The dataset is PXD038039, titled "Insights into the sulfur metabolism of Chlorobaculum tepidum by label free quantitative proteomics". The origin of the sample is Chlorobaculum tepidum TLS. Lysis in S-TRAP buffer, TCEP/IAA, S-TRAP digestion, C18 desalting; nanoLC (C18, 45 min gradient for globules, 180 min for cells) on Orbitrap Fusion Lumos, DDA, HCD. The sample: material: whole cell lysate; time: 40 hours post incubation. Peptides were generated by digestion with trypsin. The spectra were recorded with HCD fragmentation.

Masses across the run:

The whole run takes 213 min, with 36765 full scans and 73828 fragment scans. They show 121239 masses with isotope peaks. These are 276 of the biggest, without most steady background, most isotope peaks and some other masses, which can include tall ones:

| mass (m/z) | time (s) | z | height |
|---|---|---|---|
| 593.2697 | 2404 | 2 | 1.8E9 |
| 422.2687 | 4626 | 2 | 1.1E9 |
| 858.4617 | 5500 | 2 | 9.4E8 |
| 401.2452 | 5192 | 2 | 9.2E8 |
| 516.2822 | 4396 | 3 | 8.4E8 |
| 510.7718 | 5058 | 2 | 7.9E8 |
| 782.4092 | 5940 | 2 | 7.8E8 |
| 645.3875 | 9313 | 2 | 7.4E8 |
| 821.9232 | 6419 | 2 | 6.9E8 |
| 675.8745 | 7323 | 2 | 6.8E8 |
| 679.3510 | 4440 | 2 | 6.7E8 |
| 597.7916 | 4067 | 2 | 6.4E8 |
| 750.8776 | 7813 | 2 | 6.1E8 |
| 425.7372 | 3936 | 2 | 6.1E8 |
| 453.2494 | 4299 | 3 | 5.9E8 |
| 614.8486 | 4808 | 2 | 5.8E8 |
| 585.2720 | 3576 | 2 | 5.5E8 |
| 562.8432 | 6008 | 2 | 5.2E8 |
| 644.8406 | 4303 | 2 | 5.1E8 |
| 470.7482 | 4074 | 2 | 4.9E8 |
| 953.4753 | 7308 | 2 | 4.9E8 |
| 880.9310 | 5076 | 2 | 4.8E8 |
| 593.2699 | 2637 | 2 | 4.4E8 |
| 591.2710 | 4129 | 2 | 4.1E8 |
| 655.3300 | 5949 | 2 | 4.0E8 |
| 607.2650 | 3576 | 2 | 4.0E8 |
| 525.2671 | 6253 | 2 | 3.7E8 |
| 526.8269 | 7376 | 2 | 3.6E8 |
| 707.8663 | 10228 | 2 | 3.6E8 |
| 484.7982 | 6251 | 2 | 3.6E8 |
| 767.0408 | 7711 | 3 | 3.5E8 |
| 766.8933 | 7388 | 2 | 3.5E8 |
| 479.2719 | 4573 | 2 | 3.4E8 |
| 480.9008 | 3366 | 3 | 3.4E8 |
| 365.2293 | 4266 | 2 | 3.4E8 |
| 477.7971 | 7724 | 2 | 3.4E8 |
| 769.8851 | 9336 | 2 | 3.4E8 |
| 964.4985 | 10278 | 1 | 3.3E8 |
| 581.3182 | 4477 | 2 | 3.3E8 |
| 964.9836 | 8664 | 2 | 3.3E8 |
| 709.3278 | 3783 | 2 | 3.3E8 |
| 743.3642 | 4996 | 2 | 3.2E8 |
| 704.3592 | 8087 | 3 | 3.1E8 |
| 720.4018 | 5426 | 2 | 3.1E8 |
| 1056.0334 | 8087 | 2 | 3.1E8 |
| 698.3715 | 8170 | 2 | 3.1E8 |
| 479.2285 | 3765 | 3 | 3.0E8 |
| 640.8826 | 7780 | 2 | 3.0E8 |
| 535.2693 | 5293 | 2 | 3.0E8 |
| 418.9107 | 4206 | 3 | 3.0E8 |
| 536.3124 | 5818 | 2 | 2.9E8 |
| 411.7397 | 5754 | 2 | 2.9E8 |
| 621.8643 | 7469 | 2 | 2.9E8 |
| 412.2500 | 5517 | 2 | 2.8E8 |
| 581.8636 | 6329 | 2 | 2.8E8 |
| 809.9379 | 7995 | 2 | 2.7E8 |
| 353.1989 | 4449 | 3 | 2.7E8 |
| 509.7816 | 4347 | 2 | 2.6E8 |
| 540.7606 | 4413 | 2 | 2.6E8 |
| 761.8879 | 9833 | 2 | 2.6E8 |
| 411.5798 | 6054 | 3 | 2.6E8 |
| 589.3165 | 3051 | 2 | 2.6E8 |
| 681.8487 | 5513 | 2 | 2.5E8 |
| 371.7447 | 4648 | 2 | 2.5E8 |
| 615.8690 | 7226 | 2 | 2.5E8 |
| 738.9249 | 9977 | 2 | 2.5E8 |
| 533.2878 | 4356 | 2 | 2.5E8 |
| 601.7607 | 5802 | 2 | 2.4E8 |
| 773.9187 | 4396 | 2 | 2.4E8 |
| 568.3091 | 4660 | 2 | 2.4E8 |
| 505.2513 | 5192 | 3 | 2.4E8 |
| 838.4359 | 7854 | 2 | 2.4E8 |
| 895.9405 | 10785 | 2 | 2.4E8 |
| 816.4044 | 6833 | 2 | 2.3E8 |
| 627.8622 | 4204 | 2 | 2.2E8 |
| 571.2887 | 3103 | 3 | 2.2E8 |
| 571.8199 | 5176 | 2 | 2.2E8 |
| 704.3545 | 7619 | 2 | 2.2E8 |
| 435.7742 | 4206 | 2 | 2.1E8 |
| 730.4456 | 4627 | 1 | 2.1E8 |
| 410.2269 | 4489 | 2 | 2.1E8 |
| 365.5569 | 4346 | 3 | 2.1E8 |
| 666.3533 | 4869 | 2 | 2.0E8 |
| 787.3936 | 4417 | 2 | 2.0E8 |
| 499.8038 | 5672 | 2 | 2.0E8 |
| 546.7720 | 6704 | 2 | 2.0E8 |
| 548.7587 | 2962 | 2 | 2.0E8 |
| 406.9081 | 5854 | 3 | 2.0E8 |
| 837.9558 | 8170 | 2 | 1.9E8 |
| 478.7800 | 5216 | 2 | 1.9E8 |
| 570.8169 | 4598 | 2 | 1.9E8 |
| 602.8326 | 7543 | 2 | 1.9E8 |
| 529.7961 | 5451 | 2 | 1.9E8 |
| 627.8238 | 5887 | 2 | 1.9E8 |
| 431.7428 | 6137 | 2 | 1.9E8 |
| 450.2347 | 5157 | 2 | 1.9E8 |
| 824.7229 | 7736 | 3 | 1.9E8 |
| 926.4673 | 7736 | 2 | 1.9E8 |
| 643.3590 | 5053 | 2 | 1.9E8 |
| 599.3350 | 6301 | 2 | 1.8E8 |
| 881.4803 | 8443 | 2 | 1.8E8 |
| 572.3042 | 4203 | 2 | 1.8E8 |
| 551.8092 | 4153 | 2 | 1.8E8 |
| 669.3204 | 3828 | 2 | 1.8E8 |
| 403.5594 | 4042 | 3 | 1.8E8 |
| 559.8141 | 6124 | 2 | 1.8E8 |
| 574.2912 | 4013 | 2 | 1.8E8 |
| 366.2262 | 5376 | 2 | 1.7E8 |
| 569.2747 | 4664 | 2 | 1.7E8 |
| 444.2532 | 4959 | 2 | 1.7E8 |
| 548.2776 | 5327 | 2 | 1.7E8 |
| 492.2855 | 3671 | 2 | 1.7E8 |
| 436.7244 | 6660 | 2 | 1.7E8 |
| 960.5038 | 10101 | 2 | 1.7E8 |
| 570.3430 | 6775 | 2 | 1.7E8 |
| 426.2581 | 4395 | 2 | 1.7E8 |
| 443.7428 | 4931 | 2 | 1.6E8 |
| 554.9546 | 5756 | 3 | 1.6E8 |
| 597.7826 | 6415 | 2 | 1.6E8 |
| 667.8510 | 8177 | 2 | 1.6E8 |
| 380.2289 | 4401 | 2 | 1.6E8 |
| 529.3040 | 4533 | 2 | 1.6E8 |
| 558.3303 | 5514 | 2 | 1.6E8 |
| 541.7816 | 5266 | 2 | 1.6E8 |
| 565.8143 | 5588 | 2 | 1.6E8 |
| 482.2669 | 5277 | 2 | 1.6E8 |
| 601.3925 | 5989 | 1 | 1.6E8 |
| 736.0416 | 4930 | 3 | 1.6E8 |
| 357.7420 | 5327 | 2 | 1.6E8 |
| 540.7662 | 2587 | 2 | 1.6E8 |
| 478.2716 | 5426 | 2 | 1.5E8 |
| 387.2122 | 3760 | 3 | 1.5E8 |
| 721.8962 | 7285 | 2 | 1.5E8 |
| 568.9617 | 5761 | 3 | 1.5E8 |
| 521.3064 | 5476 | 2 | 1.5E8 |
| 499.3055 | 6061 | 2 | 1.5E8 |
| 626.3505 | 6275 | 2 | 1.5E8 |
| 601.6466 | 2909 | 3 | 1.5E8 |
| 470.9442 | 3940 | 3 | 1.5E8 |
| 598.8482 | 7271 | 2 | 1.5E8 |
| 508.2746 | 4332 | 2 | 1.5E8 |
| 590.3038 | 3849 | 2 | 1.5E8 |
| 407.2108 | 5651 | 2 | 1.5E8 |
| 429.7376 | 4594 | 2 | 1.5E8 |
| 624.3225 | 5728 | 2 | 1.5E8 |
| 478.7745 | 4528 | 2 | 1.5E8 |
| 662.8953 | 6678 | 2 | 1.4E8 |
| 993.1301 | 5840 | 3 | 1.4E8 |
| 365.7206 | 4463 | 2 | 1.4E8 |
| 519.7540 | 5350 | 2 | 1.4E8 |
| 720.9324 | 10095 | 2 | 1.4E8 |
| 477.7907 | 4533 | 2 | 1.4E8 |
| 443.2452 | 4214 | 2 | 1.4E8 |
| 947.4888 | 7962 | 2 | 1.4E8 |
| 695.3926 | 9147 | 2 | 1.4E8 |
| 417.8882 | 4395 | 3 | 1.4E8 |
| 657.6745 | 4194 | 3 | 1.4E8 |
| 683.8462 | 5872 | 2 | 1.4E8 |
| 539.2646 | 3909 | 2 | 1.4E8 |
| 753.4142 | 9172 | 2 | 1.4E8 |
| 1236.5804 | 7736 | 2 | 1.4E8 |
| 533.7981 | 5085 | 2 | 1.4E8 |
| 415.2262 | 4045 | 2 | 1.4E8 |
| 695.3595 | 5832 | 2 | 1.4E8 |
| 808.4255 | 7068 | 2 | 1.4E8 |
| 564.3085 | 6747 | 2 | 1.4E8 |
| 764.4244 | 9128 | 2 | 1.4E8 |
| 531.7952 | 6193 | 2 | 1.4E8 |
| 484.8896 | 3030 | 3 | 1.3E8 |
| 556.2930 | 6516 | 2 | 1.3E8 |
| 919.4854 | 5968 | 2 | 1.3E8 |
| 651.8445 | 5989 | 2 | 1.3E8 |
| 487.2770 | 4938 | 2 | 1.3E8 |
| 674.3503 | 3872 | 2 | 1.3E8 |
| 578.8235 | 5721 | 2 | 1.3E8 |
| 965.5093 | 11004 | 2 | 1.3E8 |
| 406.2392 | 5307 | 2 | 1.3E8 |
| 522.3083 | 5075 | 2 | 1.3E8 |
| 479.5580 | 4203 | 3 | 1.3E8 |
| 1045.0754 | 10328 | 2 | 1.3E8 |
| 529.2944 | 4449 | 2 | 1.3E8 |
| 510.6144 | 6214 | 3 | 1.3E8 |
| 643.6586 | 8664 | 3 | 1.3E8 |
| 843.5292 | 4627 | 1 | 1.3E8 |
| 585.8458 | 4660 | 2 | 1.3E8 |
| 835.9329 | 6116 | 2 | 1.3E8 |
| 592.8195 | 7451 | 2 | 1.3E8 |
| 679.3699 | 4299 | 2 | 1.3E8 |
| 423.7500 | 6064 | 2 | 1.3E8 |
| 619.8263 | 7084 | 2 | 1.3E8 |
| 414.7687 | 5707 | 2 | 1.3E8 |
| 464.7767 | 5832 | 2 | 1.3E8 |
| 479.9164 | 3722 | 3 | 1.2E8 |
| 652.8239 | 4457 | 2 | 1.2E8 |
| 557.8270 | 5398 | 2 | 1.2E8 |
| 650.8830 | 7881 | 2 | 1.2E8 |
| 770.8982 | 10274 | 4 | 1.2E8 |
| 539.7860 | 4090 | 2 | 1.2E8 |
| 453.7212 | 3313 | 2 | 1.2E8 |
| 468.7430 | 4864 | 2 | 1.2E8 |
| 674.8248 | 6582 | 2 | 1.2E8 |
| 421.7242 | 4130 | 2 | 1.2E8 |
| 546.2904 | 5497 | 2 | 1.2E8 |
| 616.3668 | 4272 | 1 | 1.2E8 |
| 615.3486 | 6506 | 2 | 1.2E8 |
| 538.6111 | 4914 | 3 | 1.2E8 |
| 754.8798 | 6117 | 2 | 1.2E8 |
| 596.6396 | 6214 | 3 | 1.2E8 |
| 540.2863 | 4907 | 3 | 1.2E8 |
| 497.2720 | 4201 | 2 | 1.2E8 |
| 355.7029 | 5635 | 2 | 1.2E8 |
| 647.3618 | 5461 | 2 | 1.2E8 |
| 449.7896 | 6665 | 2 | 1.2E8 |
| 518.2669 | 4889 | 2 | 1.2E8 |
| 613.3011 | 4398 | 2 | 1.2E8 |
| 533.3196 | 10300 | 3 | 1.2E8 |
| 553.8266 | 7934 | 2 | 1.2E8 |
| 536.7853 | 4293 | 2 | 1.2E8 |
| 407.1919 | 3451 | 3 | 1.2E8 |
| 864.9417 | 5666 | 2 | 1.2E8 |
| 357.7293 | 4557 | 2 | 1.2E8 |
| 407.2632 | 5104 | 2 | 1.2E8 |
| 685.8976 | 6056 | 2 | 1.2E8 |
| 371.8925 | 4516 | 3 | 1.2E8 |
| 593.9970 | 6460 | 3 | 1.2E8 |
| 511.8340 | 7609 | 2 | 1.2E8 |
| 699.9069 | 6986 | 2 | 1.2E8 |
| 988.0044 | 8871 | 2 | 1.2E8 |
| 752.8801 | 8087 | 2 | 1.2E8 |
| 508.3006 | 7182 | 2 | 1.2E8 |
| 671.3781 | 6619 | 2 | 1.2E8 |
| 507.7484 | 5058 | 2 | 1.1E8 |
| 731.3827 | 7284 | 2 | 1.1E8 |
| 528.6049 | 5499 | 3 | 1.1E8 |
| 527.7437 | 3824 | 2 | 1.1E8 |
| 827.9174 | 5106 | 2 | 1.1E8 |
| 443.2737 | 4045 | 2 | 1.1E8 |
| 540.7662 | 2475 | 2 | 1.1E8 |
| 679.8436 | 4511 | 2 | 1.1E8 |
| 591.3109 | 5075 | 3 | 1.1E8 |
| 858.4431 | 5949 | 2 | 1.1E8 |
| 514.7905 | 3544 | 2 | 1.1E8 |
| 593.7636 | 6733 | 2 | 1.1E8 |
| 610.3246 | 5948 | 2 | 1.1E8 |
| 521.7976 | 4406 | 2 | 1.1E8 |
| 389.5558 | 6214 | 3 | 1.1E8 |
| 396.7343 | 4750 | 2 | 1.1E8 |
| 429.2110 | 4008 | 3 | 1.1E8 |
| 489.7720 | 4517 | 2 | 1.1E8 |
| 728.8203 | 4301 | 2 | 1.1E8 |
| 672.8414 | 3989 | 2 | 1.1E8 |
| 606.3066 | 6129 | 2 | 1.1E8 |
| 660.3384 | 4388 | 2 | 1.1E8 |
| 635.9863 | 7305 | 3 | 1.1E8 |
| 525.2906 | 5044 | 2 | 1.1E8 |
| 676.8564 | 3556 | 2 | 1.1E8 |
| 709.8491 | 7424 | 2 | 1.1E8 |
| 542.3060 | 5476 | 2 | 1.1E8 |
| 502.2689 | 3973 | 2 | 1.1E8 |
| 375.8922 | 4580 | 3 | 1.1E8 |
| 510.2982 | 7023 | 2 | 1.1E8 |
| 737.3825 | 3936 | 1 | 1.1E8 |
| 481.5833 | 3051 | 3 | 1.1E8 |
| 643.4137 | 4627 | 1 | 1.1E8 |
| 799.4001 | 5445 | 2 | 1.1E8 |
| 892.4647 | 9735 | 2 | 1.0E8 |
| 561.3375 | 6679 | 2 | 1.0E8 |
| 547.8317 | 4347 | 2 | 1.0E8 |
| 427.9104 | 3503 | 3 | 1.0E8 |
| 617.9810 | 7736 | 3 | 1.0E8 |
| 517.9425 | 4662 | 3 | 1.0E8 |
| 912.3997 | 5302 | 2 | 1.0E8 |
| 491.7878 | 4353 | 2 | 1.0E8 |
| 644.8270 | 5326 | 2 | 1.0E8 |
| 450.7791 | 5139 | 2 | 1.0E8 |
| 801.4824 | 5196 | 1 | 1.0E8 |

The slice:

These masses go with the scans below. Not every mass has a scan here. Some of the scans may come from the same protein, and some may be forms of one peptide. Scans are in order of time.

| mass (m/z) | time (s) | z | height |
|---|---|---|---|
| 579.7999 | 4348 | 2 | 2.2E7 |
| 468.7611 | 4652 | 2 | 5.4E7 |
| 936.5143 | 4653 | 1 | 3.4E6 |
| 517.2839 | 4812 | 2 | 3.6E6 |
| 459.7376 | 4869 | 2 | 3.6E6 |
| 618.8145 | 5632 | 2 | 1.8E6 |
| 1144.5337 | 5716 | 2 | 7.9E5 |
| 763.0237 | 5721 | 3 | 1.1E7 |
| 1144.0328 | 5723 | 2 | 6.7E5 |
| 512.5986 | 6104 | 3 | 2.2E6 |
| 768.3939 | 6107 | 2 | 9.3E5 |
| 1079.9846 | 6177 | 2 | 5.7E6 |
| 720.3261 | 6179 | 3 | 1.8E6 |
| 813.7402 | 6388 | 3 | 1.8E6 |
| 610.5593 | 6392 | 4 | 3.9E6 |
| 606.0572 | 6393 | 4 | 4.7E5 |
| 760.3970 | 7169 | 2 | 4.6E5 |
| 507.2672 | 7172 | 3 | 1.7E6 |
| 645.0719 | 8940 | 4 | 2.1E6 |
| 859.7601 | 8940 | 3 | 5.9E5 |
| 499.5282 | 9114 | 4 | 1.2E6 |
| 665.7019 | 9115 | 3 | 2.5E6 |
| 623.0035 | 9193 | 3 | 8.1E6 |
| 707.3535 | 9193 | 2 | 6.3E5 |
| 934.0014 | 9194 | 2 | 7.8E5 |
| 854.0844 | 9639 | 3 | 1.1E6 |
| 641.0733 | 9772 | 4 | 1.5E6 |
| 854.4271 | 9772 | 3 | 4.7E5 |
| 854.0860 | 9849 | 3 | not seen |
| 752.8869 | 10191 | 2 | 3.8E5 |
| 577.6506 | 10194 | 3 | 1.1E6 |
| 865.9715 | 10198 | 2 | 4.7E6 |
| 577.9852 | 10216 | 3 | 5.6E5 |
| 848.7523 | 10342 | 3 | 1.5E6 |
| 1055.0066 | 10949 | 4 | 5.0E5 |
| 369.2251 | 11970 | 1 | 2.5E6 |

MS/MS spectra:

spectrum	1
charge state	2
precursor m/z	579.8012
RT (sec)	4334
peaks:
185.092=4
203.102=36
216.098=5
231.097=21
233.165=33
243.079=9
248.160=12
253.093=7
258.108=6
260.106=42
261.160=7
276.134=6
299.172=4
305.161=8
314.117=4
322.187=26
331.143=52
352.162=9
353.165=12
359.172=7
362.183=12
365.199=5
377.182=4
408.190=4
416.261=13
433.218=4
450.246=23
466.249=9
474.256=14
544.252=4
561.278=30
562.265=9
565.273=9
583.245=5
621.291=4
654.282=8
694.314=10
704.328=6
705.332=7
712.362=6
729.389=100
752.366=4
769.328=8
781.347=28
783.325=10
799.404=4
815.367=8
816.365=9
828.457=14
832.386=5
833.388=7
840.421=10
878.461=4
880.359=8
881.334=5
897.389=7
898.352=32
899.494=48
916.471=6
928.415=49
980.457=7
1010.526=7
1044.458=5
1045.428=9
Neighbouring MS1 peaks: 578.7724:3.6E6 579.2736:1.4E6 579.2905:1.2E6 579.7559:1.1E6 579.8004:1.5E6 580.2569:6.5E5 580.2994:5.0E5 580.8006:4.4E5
Best hit: MQAVPTDQLR
Estimated confidence: fairly high
From: Elongation factor G (fusA-2, Q8KG26)
Annotated peaks: y6+ at 729.389, b3+ at 331.143, y8+ at 899.494, b2+ at 260.106, y8++ at 450.246, y7+ at 828.457, y3+ at 416.261, b2-NH3+ at 243.079, y9-NH3+ at 1010.526, y6-NH3+ at 712.362, y6++ at 365.199, b3-NH3+ at 314.117, internal QAV at 299.172

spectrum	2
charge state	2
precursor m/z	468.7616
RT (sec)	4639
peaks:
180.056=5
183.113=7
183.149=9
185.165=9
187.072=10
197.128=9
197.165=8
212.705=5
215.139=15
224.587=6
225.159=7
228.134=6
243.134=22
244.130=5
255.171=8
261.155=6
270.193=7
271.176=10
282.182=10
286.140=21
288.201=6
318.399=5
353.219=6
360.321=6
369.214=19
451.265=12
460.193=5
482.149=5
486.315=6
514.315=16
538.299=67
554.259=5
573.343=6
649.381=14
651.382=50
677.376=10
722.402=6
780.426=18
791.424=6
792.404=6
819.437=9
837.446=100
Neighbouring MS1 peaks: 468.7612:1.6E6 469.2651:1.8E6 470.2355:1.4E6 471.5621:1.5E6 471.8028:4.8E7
Best hit: VGEISYIR
Estimated confidence: high
From: Elongation factor G (fusA-2, Q8KG26)
Annotated peaks: y7+ at 837.446, y4+ at 538.299, y5+ at 651.382, internal EI at 243.134, b3+ at 286.140, y6+ at 780.426, internal EI-CO at 215.139, y3+ at 451.265, internal GE at 187.072, y2-NH3+ at 271.176, y7-H2O+ at 819.437, y2-H2O+ at 270.193, y2+ at 288.201

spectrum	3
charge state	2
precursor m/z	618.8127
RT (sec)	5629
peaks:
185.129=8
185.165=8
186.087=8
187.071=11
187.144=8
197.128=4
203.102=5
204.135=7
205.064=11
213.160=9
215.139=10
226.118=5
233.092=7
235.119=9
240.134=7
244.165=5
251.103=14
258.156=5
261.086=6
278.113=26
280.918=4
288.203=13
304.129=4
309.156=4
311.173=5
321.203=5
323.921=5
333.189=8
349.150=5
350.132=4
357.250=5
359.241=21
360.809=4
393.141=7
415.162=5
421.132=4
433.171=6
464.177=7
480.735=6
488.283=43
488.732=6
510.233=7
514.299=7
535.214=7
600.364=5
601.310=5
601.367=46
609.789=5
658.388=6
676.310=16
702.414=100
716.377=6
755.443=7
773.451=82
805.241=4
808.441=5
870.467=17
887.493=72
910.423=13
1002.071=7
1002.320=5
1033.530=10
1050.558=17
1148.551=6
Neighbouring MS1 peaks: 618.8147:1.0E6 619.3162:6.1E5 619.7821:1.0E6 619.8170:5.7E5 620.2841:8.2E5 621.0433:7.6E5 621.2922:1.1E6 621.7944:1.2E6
Best hit: ADYNATIEALR
Estimated confidence: high
From: Elongation factor G (fusA-2, Q8KG26)
Annotated peaks: y6+ at 702.414, y7+ at 773.451, y8+ at 887.493, y5+ at 601.367, y4+ at 488.283, internal YN at 278.113, y3+ at 359.241, y8-NH3+ at 870.467, y9+ at 1050.558, y2+ at 288.203, b2+ at 187.071, y9-NH3+ at 1033.530, internal TI at 215.139, internal AL at 185.129, internal TI-CO at 187.144, internal NA at 186.087, b4+ at 464.177, b5+ at 535.214, y7-H2O+ at 755.443, internal DYN at 393.141, y10-NH3+ at 1148.551, internal YNA at 349.150, b3+ at 350.132, internal TI-H2O at 197.128

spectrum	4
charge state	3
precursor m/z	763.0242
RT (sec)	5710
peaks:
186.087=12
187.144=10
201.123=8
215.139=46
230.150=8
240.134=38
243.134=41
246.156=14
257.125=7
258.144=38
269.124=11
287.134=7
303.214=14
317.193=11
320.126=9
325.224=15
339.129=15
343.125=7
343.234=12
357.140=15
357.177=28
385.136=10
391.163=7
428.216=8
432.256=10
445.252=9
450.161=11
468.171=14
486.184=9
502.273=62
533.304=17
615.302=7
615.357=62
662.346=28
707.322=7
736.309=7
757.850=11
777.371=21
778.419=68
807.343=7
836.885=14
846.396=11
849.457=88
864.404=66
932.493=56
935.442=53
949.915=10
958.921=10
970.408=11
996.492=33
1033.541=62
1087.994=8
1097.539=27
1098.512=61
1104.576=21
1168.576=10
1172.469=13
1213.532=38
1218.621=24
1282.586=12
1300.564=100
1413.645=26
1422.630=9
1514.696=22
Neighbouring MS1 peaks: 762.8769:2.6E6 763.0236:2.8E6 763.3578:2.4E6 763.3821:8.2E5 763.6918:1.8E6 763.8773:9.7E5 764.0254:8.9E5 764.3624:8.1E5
Best hit: LGSIEDGTTLSDYASDETERK
Estimated confidence: high
From: Elongation factor G (fusA-2, Q8KG26)
Annotated peaks: y11+ at 1300.564, y7+ at 864.404, y9+ at 1098.512, y8+ at 935.442, y10+ at 1213.532, b3+ at 258.144, b3-H2O+ at 240.134, y5+ at 662.346, y12+ at 1413.645, y13+ at 1514.696, y6+ at 777.371, y4+ at 533.304, y15++ at 836.885, y2+ at 303.214, y7-H2O+ at 846.396, y13++ at 757.850, y17-H2O++ at 949.915, y3+ at 432.256, y17++ at 958.921, a3+ at 230.150, b6+ at 615.302, y12++ at 707.322
Probable second peptide in the scan: LENATM(ox)AYLGQAAR [z=2] - b2+ at 243.134, y2+ at 246.156, y3+ at 317.193, b3+ at 357.177, b4+ at 428.216, y4+ at 445.252, y5+ at 502.273, y6+ at 615.357, y7+ at 778.419, y8+ at 849.457, y9+ at 996.492, y10+ at 1097.539, y11+ at 1168.576

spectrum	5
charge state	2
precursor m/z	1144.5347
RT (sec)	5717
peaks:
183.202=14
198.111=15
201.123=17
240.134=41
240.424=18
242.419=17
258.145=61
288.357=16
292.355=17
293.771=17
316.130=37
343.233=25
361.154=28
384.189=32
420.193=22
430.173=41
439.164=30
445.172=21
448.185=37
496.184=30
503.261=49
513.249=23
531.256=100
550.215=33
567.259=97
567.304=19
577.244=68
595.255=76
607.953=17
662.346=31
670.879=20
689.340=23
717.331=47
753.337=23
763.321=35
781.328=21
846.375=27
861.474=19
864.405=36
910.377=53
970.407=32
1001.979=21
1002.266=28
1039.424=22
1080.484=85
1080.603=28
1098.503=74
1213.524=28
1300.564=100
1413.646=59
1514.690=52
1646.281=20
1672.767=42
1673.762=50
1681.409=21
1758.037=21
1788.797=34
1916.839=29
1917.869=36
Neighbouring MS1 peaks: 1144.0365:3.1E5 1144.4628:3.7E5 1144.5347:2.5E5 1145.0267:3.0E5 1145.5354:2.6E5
Best hit: LGSIEDGTTLSDYASDETERK at M+1
Estimated confidence: high
From: Elongation factor G (fusA-2, Q8KG26)
Annotated peaks: y11+ at 1300.564, y9-H2O+ at 1080.484, y9+ at 1098.503, b3+ at 258.145, y12+ at 1413.646, y13+ at 1514.690, y15+ isotope at 1673.762, y15+ at 1672.767, b3-H2O+ at 240.134, y7+ at 864.405, y5+ at 662.346, y17+ at 1916.839, y10+ at 1213.524

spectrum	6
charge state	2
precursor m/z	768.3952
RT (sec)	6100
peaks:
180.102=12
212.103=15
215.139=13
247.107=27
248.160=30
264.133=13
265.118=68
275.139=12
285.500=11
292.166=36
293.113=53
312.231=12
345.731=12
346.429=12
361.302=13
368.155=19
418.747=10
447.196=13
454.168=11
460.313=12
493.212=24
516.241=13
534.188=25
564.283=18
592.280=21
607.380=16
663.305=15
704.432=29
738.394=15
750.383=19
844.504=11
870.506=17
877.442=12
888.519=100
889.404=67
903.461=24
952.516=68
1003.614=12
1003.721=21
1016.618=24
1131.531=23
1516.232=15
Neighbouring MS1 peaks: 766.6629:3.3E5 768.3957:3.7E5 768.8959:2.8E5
Best hit: EYYKPTM(ox)FVLTK
Estimated confidence: fairly high
From: Elongation factor G (fusA-2, Q8KG26)
Annotated peaks: y8-CH4SO+ at 888.519, a2+ at 265.118, y8+ at 952.516, b2+ at 293.113, y2+ at 248.160, internal PTM(ox)F at 493.212, y9-CH4SO+ at 1016.618, internal PTM(ox)FV at 592.280, y5+ at 607.380, y4+ at 460.313

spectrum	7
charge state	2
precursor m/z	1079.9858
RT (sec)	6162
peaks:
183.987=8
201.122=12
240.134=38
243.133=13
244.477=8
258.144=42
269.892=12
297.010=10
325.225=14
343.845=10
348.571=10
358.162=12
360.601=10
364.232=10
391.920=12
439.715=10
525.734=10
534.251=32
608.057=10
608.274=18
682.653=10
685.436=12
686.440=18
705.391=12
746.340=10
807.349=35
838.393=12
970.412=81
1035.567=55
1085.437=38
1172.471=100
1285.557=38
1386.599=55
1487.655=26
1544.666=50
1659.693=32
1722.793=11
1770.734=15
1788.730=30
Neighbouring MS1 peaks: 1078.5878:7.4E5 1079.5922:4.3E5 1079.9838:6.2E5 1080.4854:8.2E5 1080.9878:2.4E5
Compared with scan 4, the neutral mass is about 128.09 Da lighter. Recurring here: scan 4's b3+. Shifted by that mass: that scan's y5+ to 534.251 (y4+ here), y8+ to 807.349 (y7+ here), y9+ to 970.412 (y8+ here), y10+ to 1085.437 (y9+ here), y11+ to 1172.471 (y10+ here).
Best hit: LGSIEDGTTLSDYASDETER
Estimated confidence: high
From: Elongation factor G (fusA-2, Q8KG26)
Annotated peaks: y10+ at 1172.471, y8+ at 970.412, y12+ at 1386.599, y14+ at 1544.666, b3+ at 258.144, y9+ at 1085.437, y11+ at 1285.557, b3-H2O+ at 240.134, y7+ at 807.349, y4+ at 534.251, y15+ at 1659.693, y16+ at 1788.730, y13+ at 1487.655, y16-H2O+ at 1770.734, internal IE at 243.133, internal IED at 358.162, internal SI at 201.122

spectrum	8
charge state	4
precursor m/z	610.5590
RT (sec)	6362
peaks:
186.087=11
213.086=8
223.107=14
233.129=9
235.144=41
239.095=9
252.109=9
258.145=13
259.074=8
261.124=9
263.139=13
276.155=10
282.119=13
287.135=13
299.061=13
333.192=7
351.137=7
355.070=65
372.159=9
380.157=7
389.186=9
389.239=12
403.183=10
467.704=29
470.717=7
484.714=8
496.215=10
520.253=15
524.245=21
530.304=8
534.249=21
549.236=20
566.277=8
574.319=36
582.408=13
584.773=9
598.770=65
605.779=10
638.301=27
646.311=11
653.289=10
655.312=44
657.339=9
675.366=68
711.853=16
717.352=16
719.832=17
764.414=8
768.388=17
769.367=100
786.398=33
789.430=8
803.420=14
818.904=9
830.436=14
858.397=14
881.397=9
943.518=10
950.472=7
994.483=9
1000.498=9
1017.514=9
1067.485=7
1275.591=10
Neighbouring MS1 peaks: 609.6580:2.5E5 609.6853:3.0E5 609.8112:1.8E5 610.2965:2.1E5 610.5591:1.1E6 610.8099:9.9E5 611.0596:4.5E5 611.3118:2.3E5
Best hit: VYSGHIESGHELIDVQTGQLEK
Estimated confidence: high
From: Elongation factor G (fusA-2, Q8KG26)
Annotated peaks: b14++ at 769.367, y6+ at 675.366, b11++ at 598.770, b12++ at 655.312, a2+ at 235.144, y5+ at 574.319, y7-NH3+ at 786.398, b10++ at 534.249, b13++ at 711.853, y7+ at 803.420, b2+ at 263.139, y2-H2O+ at 258.145, internal QTG at 287.135, internal SGH at 282.119, y3+ at 389.239, b12-H2O++ at 646.311, internal GQ at 186.087, y2+ at 276.155, y9-NH3+ at 1000.498, b6+ at 657.339, b15++ at 818.904, y9+ at 1017.514, b10+ at 1067.485

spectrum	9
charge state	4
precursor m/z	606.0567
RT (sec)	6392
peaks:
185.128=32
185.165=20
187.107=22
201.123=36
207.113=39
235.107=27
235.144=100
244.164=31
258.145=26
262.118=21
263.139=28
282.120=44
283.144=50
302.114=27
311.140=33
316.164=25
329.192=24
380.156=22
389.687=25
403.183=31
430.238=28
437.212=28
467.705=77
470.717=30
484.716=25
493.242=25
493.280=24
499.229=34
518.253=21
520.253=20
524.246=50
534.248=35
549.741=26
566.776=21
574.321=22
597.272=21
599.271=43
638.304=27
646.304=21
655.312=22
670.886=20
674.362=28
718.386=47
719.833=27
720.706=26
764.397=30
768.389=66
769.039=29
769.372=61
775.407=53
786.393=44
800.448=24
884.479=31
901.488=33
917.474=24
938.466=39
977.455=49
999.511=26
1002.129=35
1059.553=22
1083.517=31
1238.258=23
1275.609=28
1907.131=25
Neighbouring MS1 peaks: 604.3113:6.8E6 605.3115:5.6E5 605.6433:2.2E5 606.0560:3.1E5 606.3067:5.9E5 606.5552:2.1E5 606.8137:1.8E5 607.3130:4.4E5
Best hit: VYSGHIESGHELIDVQT(-h2o)GQLEK
Estimated confidence: low
From: Elongation factor G (fusA-2, Q8KG26), if the peptide is right
Annotated peaks: a2+ at 235.144, y7-NH3+ at 768.389, b14++ at 769.372, internal SGH at 282.120, b7+ at 786.393, b10++ at 534.248, y8+ at 884.479, b8++ at 437.212, b2+ at 263.139, y2-H2O+ at 258.145, y9+ at 999.511, internal HELI at 493.280, y5+ at 574.321, b12++ at 655.312, b12-H2O++ at 646.304

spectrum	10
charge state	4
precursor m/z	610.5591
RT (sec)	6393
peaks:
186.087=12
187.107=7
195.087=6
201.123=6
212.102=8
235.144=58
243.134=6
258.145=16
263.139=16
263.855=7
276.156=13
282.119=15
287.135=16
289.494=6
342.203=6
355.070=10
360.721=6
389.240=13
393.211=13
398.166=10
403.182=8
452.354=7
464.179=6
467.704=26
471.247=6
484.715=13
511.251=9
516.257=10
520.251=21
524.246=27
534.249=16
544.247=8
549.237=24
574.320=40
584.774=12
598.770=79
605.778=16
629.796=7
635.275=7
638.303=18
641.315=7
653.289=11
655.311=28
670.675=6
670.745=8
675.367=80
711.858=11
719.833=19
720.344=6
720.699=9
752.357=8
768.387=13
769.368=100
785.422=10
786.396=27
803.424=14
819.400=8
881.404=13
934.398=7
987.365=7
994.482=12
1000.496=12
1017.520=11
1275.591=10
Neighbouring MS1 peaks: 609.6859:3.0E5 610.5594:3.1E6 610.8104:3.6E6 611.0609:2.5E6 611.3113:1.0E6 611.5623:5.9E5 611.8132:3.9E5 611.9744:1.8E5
The same precursor as scan 8. Shared peaks include that scan's b13++, b14++, y2+, y3+, y5+, y6+, y7+ and y9+.
Best hit: VYSGHIESGHELIDVQTGQLEK
Estimated confidence: high
From: Elongation factor G (fusA-2, Q8KG26)
Annotated peaks: b14++ at 769.368, y6+ at 675.367, b11++ at 598.770, a2+ at 235.144, y5+ at 574.320, b12++ at 655.311, y7-NH3+ at 786.396, y2-H2O+ at 258.145, internal QTG at 287.135, b2+ at 263.139, b10++ at 534.249, internal SGH at 282.119, y7+ at 803.424, y7-H2O++ at 393.211, y2+ at 276.156, y3+ at 389.240, internal GQ at 186.087, y9-NH3+ at 1000.496, b13++ at 711.858, y9+ at 1017.520, y7-H2O+ at 785.422, a5+ at 516.257, b5+ at 544.247, internal IE at 243.134, internal GH at 195.087, internal LID at 342.203, internal ELID at 471.247

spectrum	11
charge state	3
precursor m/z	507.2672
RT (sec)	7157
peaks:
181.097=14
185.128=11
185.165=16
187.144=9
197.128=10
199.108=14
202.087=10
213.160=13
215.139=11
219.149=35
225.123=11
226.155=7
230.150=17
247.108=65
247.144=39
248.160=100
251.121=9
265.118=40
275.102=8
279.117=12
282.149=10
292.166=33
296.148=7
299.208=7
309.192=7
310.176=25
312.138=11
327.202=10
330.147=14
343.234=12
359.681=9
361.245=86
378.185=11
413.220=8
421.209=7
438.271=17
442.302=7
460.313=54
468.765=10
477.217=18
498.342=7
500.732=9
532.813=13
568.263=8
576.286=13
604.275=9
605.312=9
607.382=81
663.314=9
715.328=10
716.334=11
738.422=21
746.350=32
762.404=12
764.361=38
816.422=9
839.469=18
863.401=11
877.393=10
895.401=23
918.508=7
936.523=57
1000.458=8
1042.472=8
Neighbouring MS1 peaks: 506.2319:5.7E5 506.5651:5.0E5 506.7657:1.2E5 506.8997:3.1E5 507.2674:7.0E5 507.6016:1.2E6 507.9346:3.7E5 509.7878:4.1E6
Against scan 6, the neutral mass is about 16.00 Da lighter. Shared peaks include that scan's y2+, y4+ and y5+. Shifted by that mass: that scan's y8+ to 936.523.
Best hit: EYYKPTMFVLTK
Estimated confidence: high
From: Elongation factor G (fusA-2, Q8KG26)
Annotated peaks: y2+ at 248.160, y3+ at 361.245, y5+ at 607.382, y8+ at 936.523, y4+ at 460.313, a2+ at 265.118, internal FV at 247.144, b6-H2O+ at 764.361, internal FV-CO at 219.149, internal YK at 292.166, b7-H2O+ at 895.401, y6+ at 738.422, internal PTMF at 477.217, y7+ at 839.469, y2-H2O+ at 230.150, internal VL-CO at 185.165, internal PT-H2O at 181.097, internal PTM at 330.147, internal PT at 199.108, y9++ at 532.813, internal PTMFV at 576.286, internal VL at 213.160, internal MF at 279.117, y3-H2O+ at 343.234, internal LT at 215.139, internal MFV at 378.185, internal PTM-H2O at 312.138, y8++ at 468.765, internal KPT at 327.202, internal LT-H2O at 197.128, internal LT-CO at 187.144, b5-H2O+ at 663.314, internal MF-CO at 251.121, b2-H2O+ at 275.102, b8-H2O+ at 1042.472, y8-H2O+ at 918.508, internal KP at 226.155, y4-H2O+ at 442.302, internal KPT-H2O at 309.192

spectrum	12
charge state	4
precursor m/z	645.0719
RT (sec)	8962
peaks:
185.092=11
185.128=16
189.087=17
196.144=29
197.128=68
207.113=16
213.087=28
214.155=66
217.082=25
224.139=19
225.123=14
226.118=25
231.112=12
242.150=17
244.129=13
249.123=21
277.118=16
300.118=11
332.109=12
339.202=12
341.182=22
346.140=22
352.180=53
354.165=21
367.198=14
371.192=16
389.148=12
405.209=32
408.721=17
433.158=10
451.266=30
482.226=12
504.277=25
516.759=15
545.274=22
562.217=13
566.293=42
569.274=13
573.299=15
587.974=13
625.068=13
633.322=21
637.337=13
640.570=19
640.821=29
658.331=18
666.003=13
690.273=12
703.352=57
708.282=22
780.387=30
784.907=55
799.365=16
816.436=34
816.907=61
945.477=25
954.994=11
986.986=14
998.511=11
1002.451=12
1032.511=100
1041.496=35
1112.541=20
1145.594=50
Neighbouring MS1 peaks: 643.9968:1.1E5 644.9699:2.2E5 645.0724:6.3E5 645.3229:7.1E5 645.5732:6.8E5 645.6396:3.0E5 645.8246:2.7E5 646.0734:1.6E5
Best hit: QIEFSPDKPGSM(ox)VISEIHDLYR
Estimated confidence: high
From: Elongation factor G (fusA-2, Q8KG26)
Annotated peaks: y8+ at 1032.511, a2+ at 214.155, b15++ at 816.907, y5+ at 703.352, y5++ at 352.180, y9+ at 1145.594, y4+ at 566.293, y6+ at 816.436, y3+ at 451.266, parent-NH3++++ at 640.821, internal PD at 213.087, internal SE at 217.082, internal PDK at 341.182, internal EF-CO at 249.123, b3-NH3+ at 354.165, parent-H2O++++ at 640.570, b2-H2O+ at 224.139, y17+++ at 658.331, internal SE-CO at 189.087, y6++ at 408.721, b2+ at 242.150, internal EF at 277.118, b3+ at 371.192, b7-H2O+ at 799.365, y9++ at 573.299, y8++ at 516.759, y17++ at 986.986, b2-NH3+ at 225.123, internal DK at 244.129, internal PGSM(ox) at 389.148, y17-CH4SO++ at 954.994, internal SP at 185.092, internal SPD at 300.118

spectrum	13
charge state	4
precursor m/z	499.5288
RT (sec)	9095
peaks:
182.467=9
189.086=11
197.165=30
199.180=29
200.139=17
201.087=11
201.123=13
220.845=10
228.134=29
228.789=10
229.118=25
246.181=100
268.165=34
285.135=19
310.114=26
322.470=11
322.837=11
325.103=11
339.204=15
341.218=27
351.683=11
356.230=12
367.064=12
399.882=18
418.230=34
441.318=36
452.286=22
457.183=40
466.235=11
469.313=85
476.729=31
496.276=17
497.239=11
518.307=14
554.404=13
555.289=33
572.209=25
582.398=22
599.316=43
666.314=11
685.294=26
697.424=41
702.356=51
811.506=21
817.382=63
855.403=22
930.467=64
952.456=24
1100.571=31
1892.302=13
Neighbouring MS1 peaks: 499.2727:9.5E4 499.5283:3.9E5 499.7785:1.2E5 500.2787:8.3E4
Best hit: KINIIDTPGLLDFHGDVK
Estimated confidence: high
From: Elongation factor G (fusA-2, Q8KG26)
Annotated peaks: y2+ at 246.181, b4+ at 469.313, y8+ at 930.467, y7+ at 817.382, y6+ at 702.356, y11++ at 599.316, b6+ at 697.424, internal DFHG at 457.183, a4+ at 441.318, internal PGL at 268.165, y4+ at 418.230, y5+ at 555.289, y10+ at 1100.571, internal IN at 228.134, internal INI at 341.218, internal HGD at 310.114, internal ID at 229.118, b5+ at 582.398, b4-NH3+ at 452.286, internal FH at 285.135, y11+++ at 399.882, internal PGLLD at 496.276, internal IN-CO at 200.139, b3-NH3+ at 339.204, a5+ at 554.404, internal ID-CO at 201.123, b3+ at 356.230, y6++ at 351.683

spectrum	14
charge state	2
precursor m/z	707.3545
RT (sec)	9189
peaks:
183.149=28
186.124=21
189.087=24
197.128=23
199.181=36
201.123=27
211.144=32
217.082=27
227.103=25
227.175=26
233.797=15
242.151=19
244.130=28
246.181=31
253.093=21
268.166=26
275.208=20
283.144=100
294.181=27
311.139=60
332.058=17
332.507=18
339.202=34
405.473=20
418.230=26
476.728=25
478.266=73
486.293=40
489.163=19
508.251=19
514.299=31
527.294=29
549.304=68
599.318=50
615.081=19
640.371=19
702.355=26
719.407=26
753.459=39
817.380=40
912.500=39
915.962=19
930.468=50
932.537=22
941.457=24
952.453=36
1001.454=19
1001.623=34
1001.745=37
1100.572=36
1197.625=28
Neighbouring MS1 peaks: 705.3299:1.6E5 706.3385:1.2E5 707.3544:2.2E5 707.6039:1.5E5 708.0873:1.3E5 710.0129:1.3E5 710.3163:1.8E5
Against scan 13, this peptide measures about 581.39 Da lighter. Recurring here: that scan's y2+, y4+, y6+, y7+, y8+, y10+ and y11++.
Best hit: DTPGLLDFHGDVK
Estimated confidence: high
From: Elongation factor G (fusA-2, Q8KG26)
Annotated peaks: y8+ at 930.468, y11++ at 599.318, y7+ at 817.380, y10+ at 1100.572, y2+ at 246.181, y11+ at 1197.625, b2+ at 217.082, internal PGL at 268.166, y6+ at 702.355, y4+ at 418.230, a2+ at 189.087

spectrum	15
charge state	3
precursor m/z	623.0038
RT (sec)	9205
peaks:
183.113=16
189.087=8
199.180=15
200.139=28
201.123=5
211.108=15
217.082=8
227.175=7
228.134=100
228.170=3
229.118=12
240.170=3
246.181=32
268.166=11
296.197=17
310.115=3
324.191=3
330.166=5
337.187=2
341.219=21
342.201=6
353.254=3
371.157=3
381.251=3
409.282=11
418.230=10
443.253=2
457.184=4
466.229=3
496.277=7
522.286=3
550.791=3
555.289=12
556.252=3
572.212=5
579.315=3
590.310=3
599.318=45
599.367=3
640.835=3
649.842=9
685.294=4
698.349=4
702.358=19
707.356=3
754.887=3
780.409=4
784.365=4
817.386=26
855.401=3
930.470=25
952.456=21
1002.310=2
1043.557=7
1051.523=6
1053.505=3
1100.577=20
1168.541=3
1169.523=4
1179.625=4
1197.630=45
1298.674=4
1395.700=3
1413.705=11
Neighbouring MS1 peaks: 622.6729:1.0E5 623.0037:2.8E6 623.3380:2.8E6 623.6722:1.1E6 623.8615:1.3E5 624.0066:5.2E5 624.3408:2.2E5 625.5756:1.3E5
Compared with scan 13, this peptide measures about 128.10 Da lighter. The peaks in common include that scan's y2+, y4+, y5+, y6+, y7+, y8+, y10+ and y11++. Shifted by that mass: scan 13's b3+ to 228.134 (b2+ here), b4+ to 341.219 (b3+ here).
Best hit: INIIDTPGLLDFHGDVK
Estimated confidence: high
From: Elongation factor G (fusA-2, Q8KG26)
Annotated peaks: b2+ at 228.134, y11+ at 1197.630, y11++ at 599.318, y2+ at 246.181, a2+ at 200.139, y7+ at 817.386, y8+ at 930.470, b3+ at 341.219, y10+ at 1100.577, y6+ at 702.358, b2-NH3+ at 211.108, internal II-CO at 199.180, internal ID at 229.118, y5+ at 555.289, internal PGL at 268.166, y13+ at 1413.705, y4+ at 418.230, y12++ at 649.842, internal DT at 217.082, internal DT-CO at 189.087, y9+ at 1043.557, internal PGLLD at 496.277, internal II at 227.175, internal IID at 342.201, internal IDT at 330.166, internal ID-CO at 201.123, internal DFHG at 457.184, y11-H2O+ at 1179.625, y13-H2O++ at 698.349, y12+ at 1298.674, internal HGD at 310.115, y12-H2O++ at 640.835, b3-NH3+ at 324.191, y14-H2O++ at 754.887, y2-H2O+ at 228.170, y13-H2O+ at 1395.700, internal PGLL at 381.251, internal DTPG at 371.157, y13++ at 707.356, y10++ at 550.791, y9++ at 522.286, y11-H2O++ at 590.310, internal IIDT at 443.253

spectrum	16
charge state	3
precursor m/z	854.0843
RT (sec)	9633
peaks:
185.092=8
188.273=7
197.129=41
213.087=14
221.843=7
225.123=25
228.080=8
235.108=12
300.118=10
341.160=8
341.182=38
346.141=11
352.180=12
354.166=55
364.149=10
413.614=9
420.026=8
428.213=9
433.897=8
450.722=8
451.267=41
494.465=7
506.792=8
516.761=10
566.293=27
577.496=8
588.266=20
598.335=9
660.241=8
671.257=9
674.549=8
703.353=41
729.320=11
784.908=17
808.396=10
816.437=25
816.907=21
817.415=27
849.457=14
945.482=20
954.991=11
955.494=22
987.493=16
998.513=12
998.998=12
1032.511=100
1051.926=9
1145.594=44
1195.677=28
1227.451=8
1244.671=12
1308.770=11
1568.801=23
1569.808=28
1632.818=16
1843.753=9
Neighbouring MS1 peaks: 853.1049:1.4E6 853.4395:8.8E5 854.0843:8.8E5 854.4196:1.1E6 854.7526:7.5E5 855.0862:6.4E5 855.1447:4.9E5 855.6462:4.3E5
Relative to scan 12, the neutral mass is about 17.03 Da lighter. The peaks in common include that scan's y3+, y4+, y5+, y5++, y6+, y8+, y8++ and y9+. Shifted by that mass: scan 12's b2+ to 225.123, b3+ to 354.166.
Best hit: (pyro)-QIEFSPDKPGSM(ox)VISEIHDLYR
Estimated confidence: high
From: Elongation factor G (fusA-2, Q8KG26)
Annotated peaks: y8+ at 1032.511, b3+ at 354.166, y9+ at 1145.594, y5+ at 703.353, y3+ at 451.267, a2+ at 197.129, internal PDK at 341.182, y14-CH4SO+ isotope at 1569.808, y14++ isotope at 817.415, y4+ at 566.293, y6+ at 816.437, b2+ at 225.123, y14-CH4SO+ at 1568.801, y14++ at 816.907, b5+ at 588.266, y7+ at 945.482, y14-CH4SO++ at 784.908, y14+ at 1632.818, internal PD at 213.087, y5++ at 352.180, y10+ at 1244.671, internal FS at 235.108, internal EFS-H2O at 346.141, internal SPD at 300.118, y8++ at 516.761, internal EFS at 364.149, internal SPDK at 428.213, internal SP at 185.092

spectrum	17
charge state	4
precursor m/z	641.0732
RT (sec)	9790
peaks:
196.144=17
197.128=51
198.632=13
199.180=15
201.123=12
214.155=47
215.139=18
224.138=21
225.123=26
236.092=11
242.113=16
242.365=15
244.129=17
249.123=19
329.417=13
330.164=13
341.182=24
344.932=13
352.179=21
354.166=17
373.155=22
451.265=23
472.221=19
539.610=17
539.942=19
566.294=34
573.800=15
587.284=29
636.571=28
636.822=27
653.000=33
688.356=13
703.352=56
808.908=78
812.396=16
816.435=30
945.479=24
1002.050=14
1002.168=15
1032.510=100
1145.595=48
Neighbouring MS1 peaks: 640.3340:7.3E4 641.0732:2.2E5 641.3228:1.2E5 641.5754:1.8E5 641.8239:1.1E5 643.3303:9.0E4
Against scan 12, the neutral mass is about 15.99 Da lighter. The peaks in common include scan 12's y3+, y4+, y5+, y5++, y6+, y8+ and y9+. Moved by the same mass, divided by the ion's charge: scan 12's b15++ to 808.908, y17+++ to 653.000.
Best hit: QIEFSPDKPGSMVISEIHDLYR
Estimated confidence: fairly high
From: Elongation factor G (fusA-2, Q8KG26)
Annotated peaks: y8+ at 1032.510, b15++ at 808.908, y5+ at 703.352, y9+ at 1145.595, a2+ at 214.155, y4+ at 566.294, y17+++ at 653.000, y6+ at 816.435, b5-H2O+ at 587.284, parent-H2O++++ at 636.571, parent-NH3++++ at 636.822, b2-NH3+ at 225.123, b8+ at 945.479, internal PDK at 341.182, y3+ at 451.265, internal PGSM at 373.155, b2-H2O+ at 224.138, y5++ at 352.179, internal PGSMV at 472.221, y14+++ isotope at 539.942, y14+++ at 539.610, b3-NH3+ at 354.166, internal DK at 244.129, internal PGS at 242.113, internal ISE at 330.164, y11++ at 688.356, internal IS at 201.123

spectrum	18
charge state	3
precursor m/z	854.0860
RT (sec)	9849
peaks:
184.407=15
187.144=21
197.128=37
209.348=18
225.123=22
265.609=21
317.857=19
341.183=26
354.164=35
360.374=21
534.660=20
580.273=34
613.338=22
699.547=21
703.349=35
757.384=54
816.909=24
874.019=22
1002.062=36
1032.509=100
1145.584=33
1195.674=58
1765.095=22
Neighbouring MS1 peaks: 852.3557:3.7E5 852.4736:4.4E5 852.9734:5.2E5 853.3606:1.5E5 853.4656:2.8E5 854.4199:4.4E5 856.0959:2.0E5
Same precursor as scan 16, but 4 min later. Recurring here: scan 16's b2+, b3+, y5+, y8+, y9+ and y14++.
Best hit: (pyro)-QIEFSPDKPGSM(ox)VISEIHDLYR
Estimated confidence: fairly high
From: Elongation factor G (fusA-2, Q8KG26)
Annotated peaks: y8+ at 1032.509, a2+ at 197.128, y5+ at 703.349, b3+ at 354.164, y9+ at 1145.584, internal PDK at 341.183, y14++ at 816.909, b2+ at 225.123

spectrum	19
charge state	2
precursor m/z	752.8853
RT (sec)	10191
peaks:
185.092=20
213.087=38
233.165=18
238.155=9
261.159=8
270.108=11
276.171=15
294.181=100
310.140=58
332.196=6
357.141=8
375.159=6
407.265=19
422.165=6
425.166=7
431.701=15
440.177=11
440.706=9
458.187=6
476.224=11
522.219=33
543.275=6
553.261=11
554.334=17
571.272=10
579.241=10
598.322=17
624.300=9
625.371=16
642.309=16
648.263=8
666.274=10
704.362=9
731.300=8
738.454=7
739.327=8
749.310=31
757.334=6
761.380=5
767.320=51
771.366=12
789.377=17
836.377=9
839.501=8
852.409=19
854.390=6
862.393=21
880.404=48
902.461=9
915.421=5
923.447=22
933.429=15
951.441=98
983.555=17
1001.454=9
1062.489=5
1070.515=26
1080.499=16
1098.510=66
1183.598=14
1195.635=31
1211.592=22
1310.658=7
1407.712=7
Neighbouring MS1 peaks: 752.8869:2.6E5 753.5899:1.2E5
Best hit: PPDPDGSTIAFIFK
Estimated confidence: high
From: Elongation factor G (fusA-2, Q8KG26)
Annotated peaks: y2+ at 294.181, b10+ at 951.441, b11+ at 1098.510, b3+ at 310.140, b8+ at 767.320, b9+ at 880.404, internal PD at 213.087, b5+ at 522.219, y11+ at 1195.635, b8-H2O+ at 749.310, a11+ at 1070.515, a10+ at 923.447, b12+ at 1211.592, b9-H2O+ at 862.393, internal PD-CO at 185.092, a9+ at 852.409, y3+ at 407.265, internal FI-CO at 233.165, y11++ at 598.322, y4+ at 554.334, y9+ at 983.555, b11-H2O+ at 1080.499, y5+ at 625.371, y2-H2O+ at 276.171, b10-H2O+ at 933.429, a12+ at 1183.598, internal PDG at 270.108, internal PDGSTI at 571.272, b7+ at 666.274, b6+ at 579.241, y13++ at 704.362, internal PDGS at 357.141, internal FI at 261.159, a8+ at 739.327, y7+ at 839.501, b7-H2O+ at 648.263, internal PDPD at 425.166, y12+ at 1310.658, y13+ at 1407.712, y6+ at 738.454, internal IAF at 332.196, internal PDGST at 458.187

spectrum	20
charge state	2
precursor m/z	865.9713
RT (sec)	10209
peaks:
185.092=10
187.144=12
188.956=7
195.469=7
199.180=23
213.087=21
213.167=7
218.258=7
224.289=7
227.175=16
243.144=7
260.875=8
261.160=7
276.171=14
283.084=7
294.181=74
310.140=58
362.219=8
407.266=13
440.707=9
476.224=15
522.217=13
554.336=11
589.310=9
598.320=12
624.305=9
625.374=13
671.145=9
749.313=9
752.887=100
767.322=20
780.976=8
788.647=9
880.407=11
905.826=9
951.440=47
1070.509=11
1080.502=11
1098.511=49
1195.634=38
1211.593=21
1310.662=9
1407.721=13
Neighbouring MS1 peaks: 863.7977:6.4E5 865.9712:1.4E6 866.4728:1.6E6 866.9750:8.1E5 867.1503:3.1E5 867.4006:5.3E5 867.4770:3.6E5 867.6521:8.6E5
Against scan 19, this peptide measures about 226.17 Da heavier. Shared peaks include scan 19's y2+, y3+, y4+, y5+, y11+, y11++, y12+ and y13+.
Best hit: LLPPDPDGSTIAFIFK
Estimated confidence: high
From: Elongation factor G (fusA-2, Q8KG26)
Annotated peaks: y14++ at 752.887, y2+ at 294.181, internal PPD at 310.140, y11+ at 1195.634, a2+ at 199.180, internal PD at 213.087, b2+ at 227.175, y2-H2O+ at 276.171, y13+ at 1407.721, y3+ at 407.266, y5+ at 625.374, internal PPDPD at 522.217, y11++ at 598.320, y4+ at 554.336, internal PD-CO at 185.092, y11-H2O++ at 589.310, y12+ at 1310.662, internal FI at 261.160

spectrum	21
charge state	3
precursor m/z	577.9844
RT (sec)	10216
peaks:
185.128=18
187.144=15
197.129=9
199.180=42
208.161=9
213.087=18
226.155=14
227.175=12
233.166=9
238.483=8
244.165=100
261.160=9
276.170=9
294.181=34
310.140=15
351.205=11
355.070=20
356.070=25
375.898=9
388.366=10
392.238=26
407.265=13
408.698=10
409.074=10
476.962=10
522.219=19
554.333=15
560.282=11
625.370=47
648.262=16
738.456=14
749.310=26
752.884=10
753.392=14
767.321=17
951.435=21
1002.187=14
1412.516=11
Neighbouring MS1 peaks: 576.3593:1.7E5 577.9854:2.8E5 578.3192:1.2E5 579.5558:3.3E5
Best hit: LLPPDPDGSTIAFIFK at M+1
Estimated confidence: fairly high
From: Elongation factor G (fusA-2, Q8KG26)
Annotated peaks: y5+ at 625.370, a2+ at 199.180, y2+ at 294.181, internal PPDPD at 522.219, y4+ at 554.333, internal PPD at 310.140, y6+ at 738.456, y14++ isotope at 753.392, y3+ at 407.265, b2+ at 227.175, y14++ at 752.884, y2-H2O+ at 276.170

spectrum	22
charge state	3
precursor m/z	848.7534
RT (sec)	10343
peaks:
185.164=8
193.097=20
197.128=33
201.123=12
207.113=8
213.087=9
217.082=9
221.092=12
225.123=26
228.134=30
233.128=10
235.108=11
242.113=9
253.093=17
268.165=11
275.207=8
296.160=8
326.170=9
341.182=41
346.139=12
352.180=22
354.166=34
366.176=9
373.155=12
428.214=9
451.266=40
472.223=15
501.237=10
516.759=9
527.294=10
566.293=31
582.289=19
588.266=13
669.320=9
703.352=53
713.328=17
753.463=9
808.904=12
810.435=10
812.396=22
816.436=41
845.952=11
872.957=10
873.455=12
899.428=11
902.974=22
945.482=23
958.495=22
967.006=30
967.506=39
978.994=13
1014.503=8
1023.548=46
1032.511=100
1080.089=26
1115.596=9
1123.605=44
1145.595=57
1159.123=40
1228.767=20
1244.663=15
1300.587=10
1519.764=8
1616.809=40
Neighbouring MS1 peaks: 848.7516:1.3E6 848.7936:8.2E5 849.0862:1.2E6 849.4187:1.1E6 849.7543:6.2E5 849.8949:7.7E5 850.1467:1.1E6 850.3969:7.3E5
Relative to scan 16, the neutral mass is about 15.99 Da lighter. Shared peaks include that scan's y5+, y5++, y6+, y7+, y8+, y8++, y9+ and y10+. Moved by the same mass, divided by the ion's charge: scan 16's y14+ to 1616.809, y14++ to 808.904.
Best hit: (pyro)-QIEFSPDKPGSMVISEIHDLYR
Estimated confidence: high
From: Elongation factor G (fusA-2, Q8KG26)
Annotated peaks: y8+ at 1032.511, y9+ at 1145.595, y5+ at 703.352, y6+ at 816.436, internal PDK at 341.182, y3+ at 451.266, y14+ at 1616.809, b3+ at 354.166, a2+ at 197.128, y4+ at 566.293, b2+ at 225.123, y7+ at 945.482, y5++ at 352.180, internal PDKPGS at 582.289, internal HD at 253.093, y10+ at 1244.663, internal PGSMV at 472.223, b5+ at 588.266, y17++ at 978.994, y14++ at 808.904, internal IS at 201.123, internal PGSM at 373.155, y15++ isotope at 873.455, internal FS at 235.108, y15++ at 872.957, b12+ at 1300.587, b4+ at 501.237, internal IHD at 366.176, internal PD at 213.087, internal PGS at 242.113, a3+ at 326.170, internal SE at 217.082, internal SPDK at 428.214, y8++ at 516.759, y8-H2O+ at 1014.503, y13+ at 1519.764, b2-H2O+ at 207.113

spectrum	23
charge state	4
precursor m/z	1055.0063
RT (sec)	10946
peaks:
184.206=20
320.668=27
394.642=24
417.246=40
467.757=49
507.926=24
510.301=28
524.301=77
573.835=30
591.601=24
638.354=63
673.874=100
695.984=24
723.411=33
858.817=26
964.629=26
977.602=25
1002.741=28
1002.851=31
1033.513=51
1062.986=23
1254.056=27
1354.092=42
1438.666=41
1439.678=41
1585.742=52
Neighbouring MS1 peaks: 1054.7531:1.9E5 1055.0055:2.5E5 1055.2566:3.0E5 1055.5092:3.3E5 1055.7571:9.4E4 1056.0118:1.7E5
Best hit: KAEVLHQQLVEAVAETDEELM(ox)NHFFEEGTLTEDELR at M+1
Estimated confidence: fairly high
From: Elongation factor G (fusA-2, Q8KG26)
Annotated peaks: b12++ at 673.874, b9++ at 524.301, b11++ at 638.354, y13+ at 1585.742, y9+ at 1033.513, b8++ at 467.757, y12+ isotope at 1439.678, y12+ at 1438.666, y3+ at 417.246, b13++ at 723.411, b10++ at 573.835

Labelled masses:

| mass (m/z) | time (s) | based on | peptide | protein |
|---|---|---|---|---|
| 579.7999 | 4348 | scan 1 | MQAVPTDQLR | fusA-2 |
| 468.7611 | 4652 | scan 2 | VGEISYIR | fusA-2 |
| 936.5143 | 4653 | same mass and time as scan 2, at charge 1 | VGEISYIR | fusA-2 |
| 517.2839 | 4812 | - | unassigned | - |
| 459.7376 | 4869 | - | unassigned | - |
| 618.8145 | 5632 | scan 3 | ADYNATIEALR | fusA-2 |
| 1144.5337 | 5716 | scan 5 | LGSIEDGTTLSDYASDETERK at M+1 | fusA-2 |
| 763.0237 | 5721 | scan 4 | LGSIEDGTTLSDYASDETERK | fusA-2 |
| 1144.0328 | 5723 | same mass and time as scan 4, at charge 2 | LGSIEDGTTLSDYASDETERK | fusA-2 |
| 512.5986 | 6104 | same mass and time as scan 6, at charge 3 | EYYKPTM(ox)FVLTK | fusA-2 |
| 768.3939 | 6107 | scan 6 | EYYKPTM(ox)FVLTK | fusA-2 |
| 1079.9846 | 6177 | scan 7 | LGSIEDGTTLSDYASDETER | fusA-2 |
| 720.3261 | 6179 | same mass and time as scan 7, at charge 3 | LGSIEDGTTLSDYASDETER | fusA-2 |
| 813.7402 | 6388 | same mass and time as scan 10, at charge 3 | VYSGHIESGHELIDVQTGQLEK | fusA-2 |
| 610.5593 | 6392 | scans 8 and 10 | VYSGHIESGHELIDVQTGQLEK | fusA-2 |
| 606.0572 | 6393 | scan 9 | VYSGHIESGHELIDVQT(-h2o)GQLEK (only a guess) | fusA-2, if the peptide is right |
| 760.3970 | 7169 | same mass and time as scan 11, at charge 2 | EYYKPTMFVLTK | fusA-2 |
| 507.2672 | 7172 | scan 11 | EYYKPTMFVLTK | fusA-2 |
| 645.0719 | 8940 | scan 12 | QIEFSPDKPGSM(ox)VISEIHDLYR | fusA-2 |
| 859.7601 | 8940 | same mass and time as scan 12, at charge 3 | QIEFSPDKPGSM(ox)VISEIHDLYR | fusA-2 |
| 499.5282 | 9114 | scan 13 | KINIIDTPGLLDFHGDVK | fusA-2 |
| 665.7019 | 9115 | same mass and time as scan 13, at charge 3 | KINIIDTPGLLDFHGDVK | fusA-2 |
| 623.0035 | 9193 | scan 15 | INIIDTPGLLDFHGDVK | fusA-2 |
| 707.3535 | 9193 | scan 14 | DTPGLLDFHGDVK | fusA-2 |
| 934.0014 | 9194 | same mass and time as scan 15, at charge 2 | INIIDTPGLLDFHGDVK | fusA-2 |
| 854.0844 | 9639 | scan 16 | (pyro)-QIEFSPDKPGSM(ox)VISEIHDLYR | fusA-2 |
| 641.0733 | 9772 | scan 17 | QIEFSPDKPGSMVISEIHDLYR | fusA-2 |
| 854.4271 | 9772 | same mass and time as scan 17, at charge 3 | QIEFSPDKPGSMVISEIHDLYR | fusA-2 |
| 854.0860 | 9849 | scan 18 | (pyro)-QIEFSPDKPGSM(ox)VISEIHDLYR | fusA-2 |
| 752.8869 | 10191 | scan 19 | PPDPDGSTIAFIFK | fusA-2 |
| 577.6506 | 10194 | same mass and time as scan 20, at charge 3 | LLPPDPDGSTIAFIFK | fusA-2 |
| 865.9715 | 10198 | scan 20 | LLPPDPDGSTIAFIFK | fusA-2 |
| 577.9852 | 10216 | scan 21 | LLPPDPDGSTIAFIFK at M+1 | fusA-2 |
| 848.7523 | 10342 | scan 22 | (pyro)-QIEFSPDKPGSMVISEIHDLYR | fusA-2 |
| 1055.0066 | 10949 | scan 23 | KAEVLHQQLVEAVAETDEELM(ox)NHFFEEGTLTEDELR at M+1 | fusA-2 |
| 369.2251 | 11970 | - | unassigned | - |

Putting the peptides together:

- Scans 1, 2, 3, 4, 5, 6, 7, 8, 10, 11, 12, 13, 14, 15, 16, 17, 18, 19, 20, 21, 22 and 23: 14 peptides of Elongation factor G (fusA-2, Q8KG26). These scans cover residues 1-10, 39-59, 75-92, 124-135, 141-151, 182-203, 205-240, 298-313 and 320-349 of its 692 residues. Scan 9 may belong here too.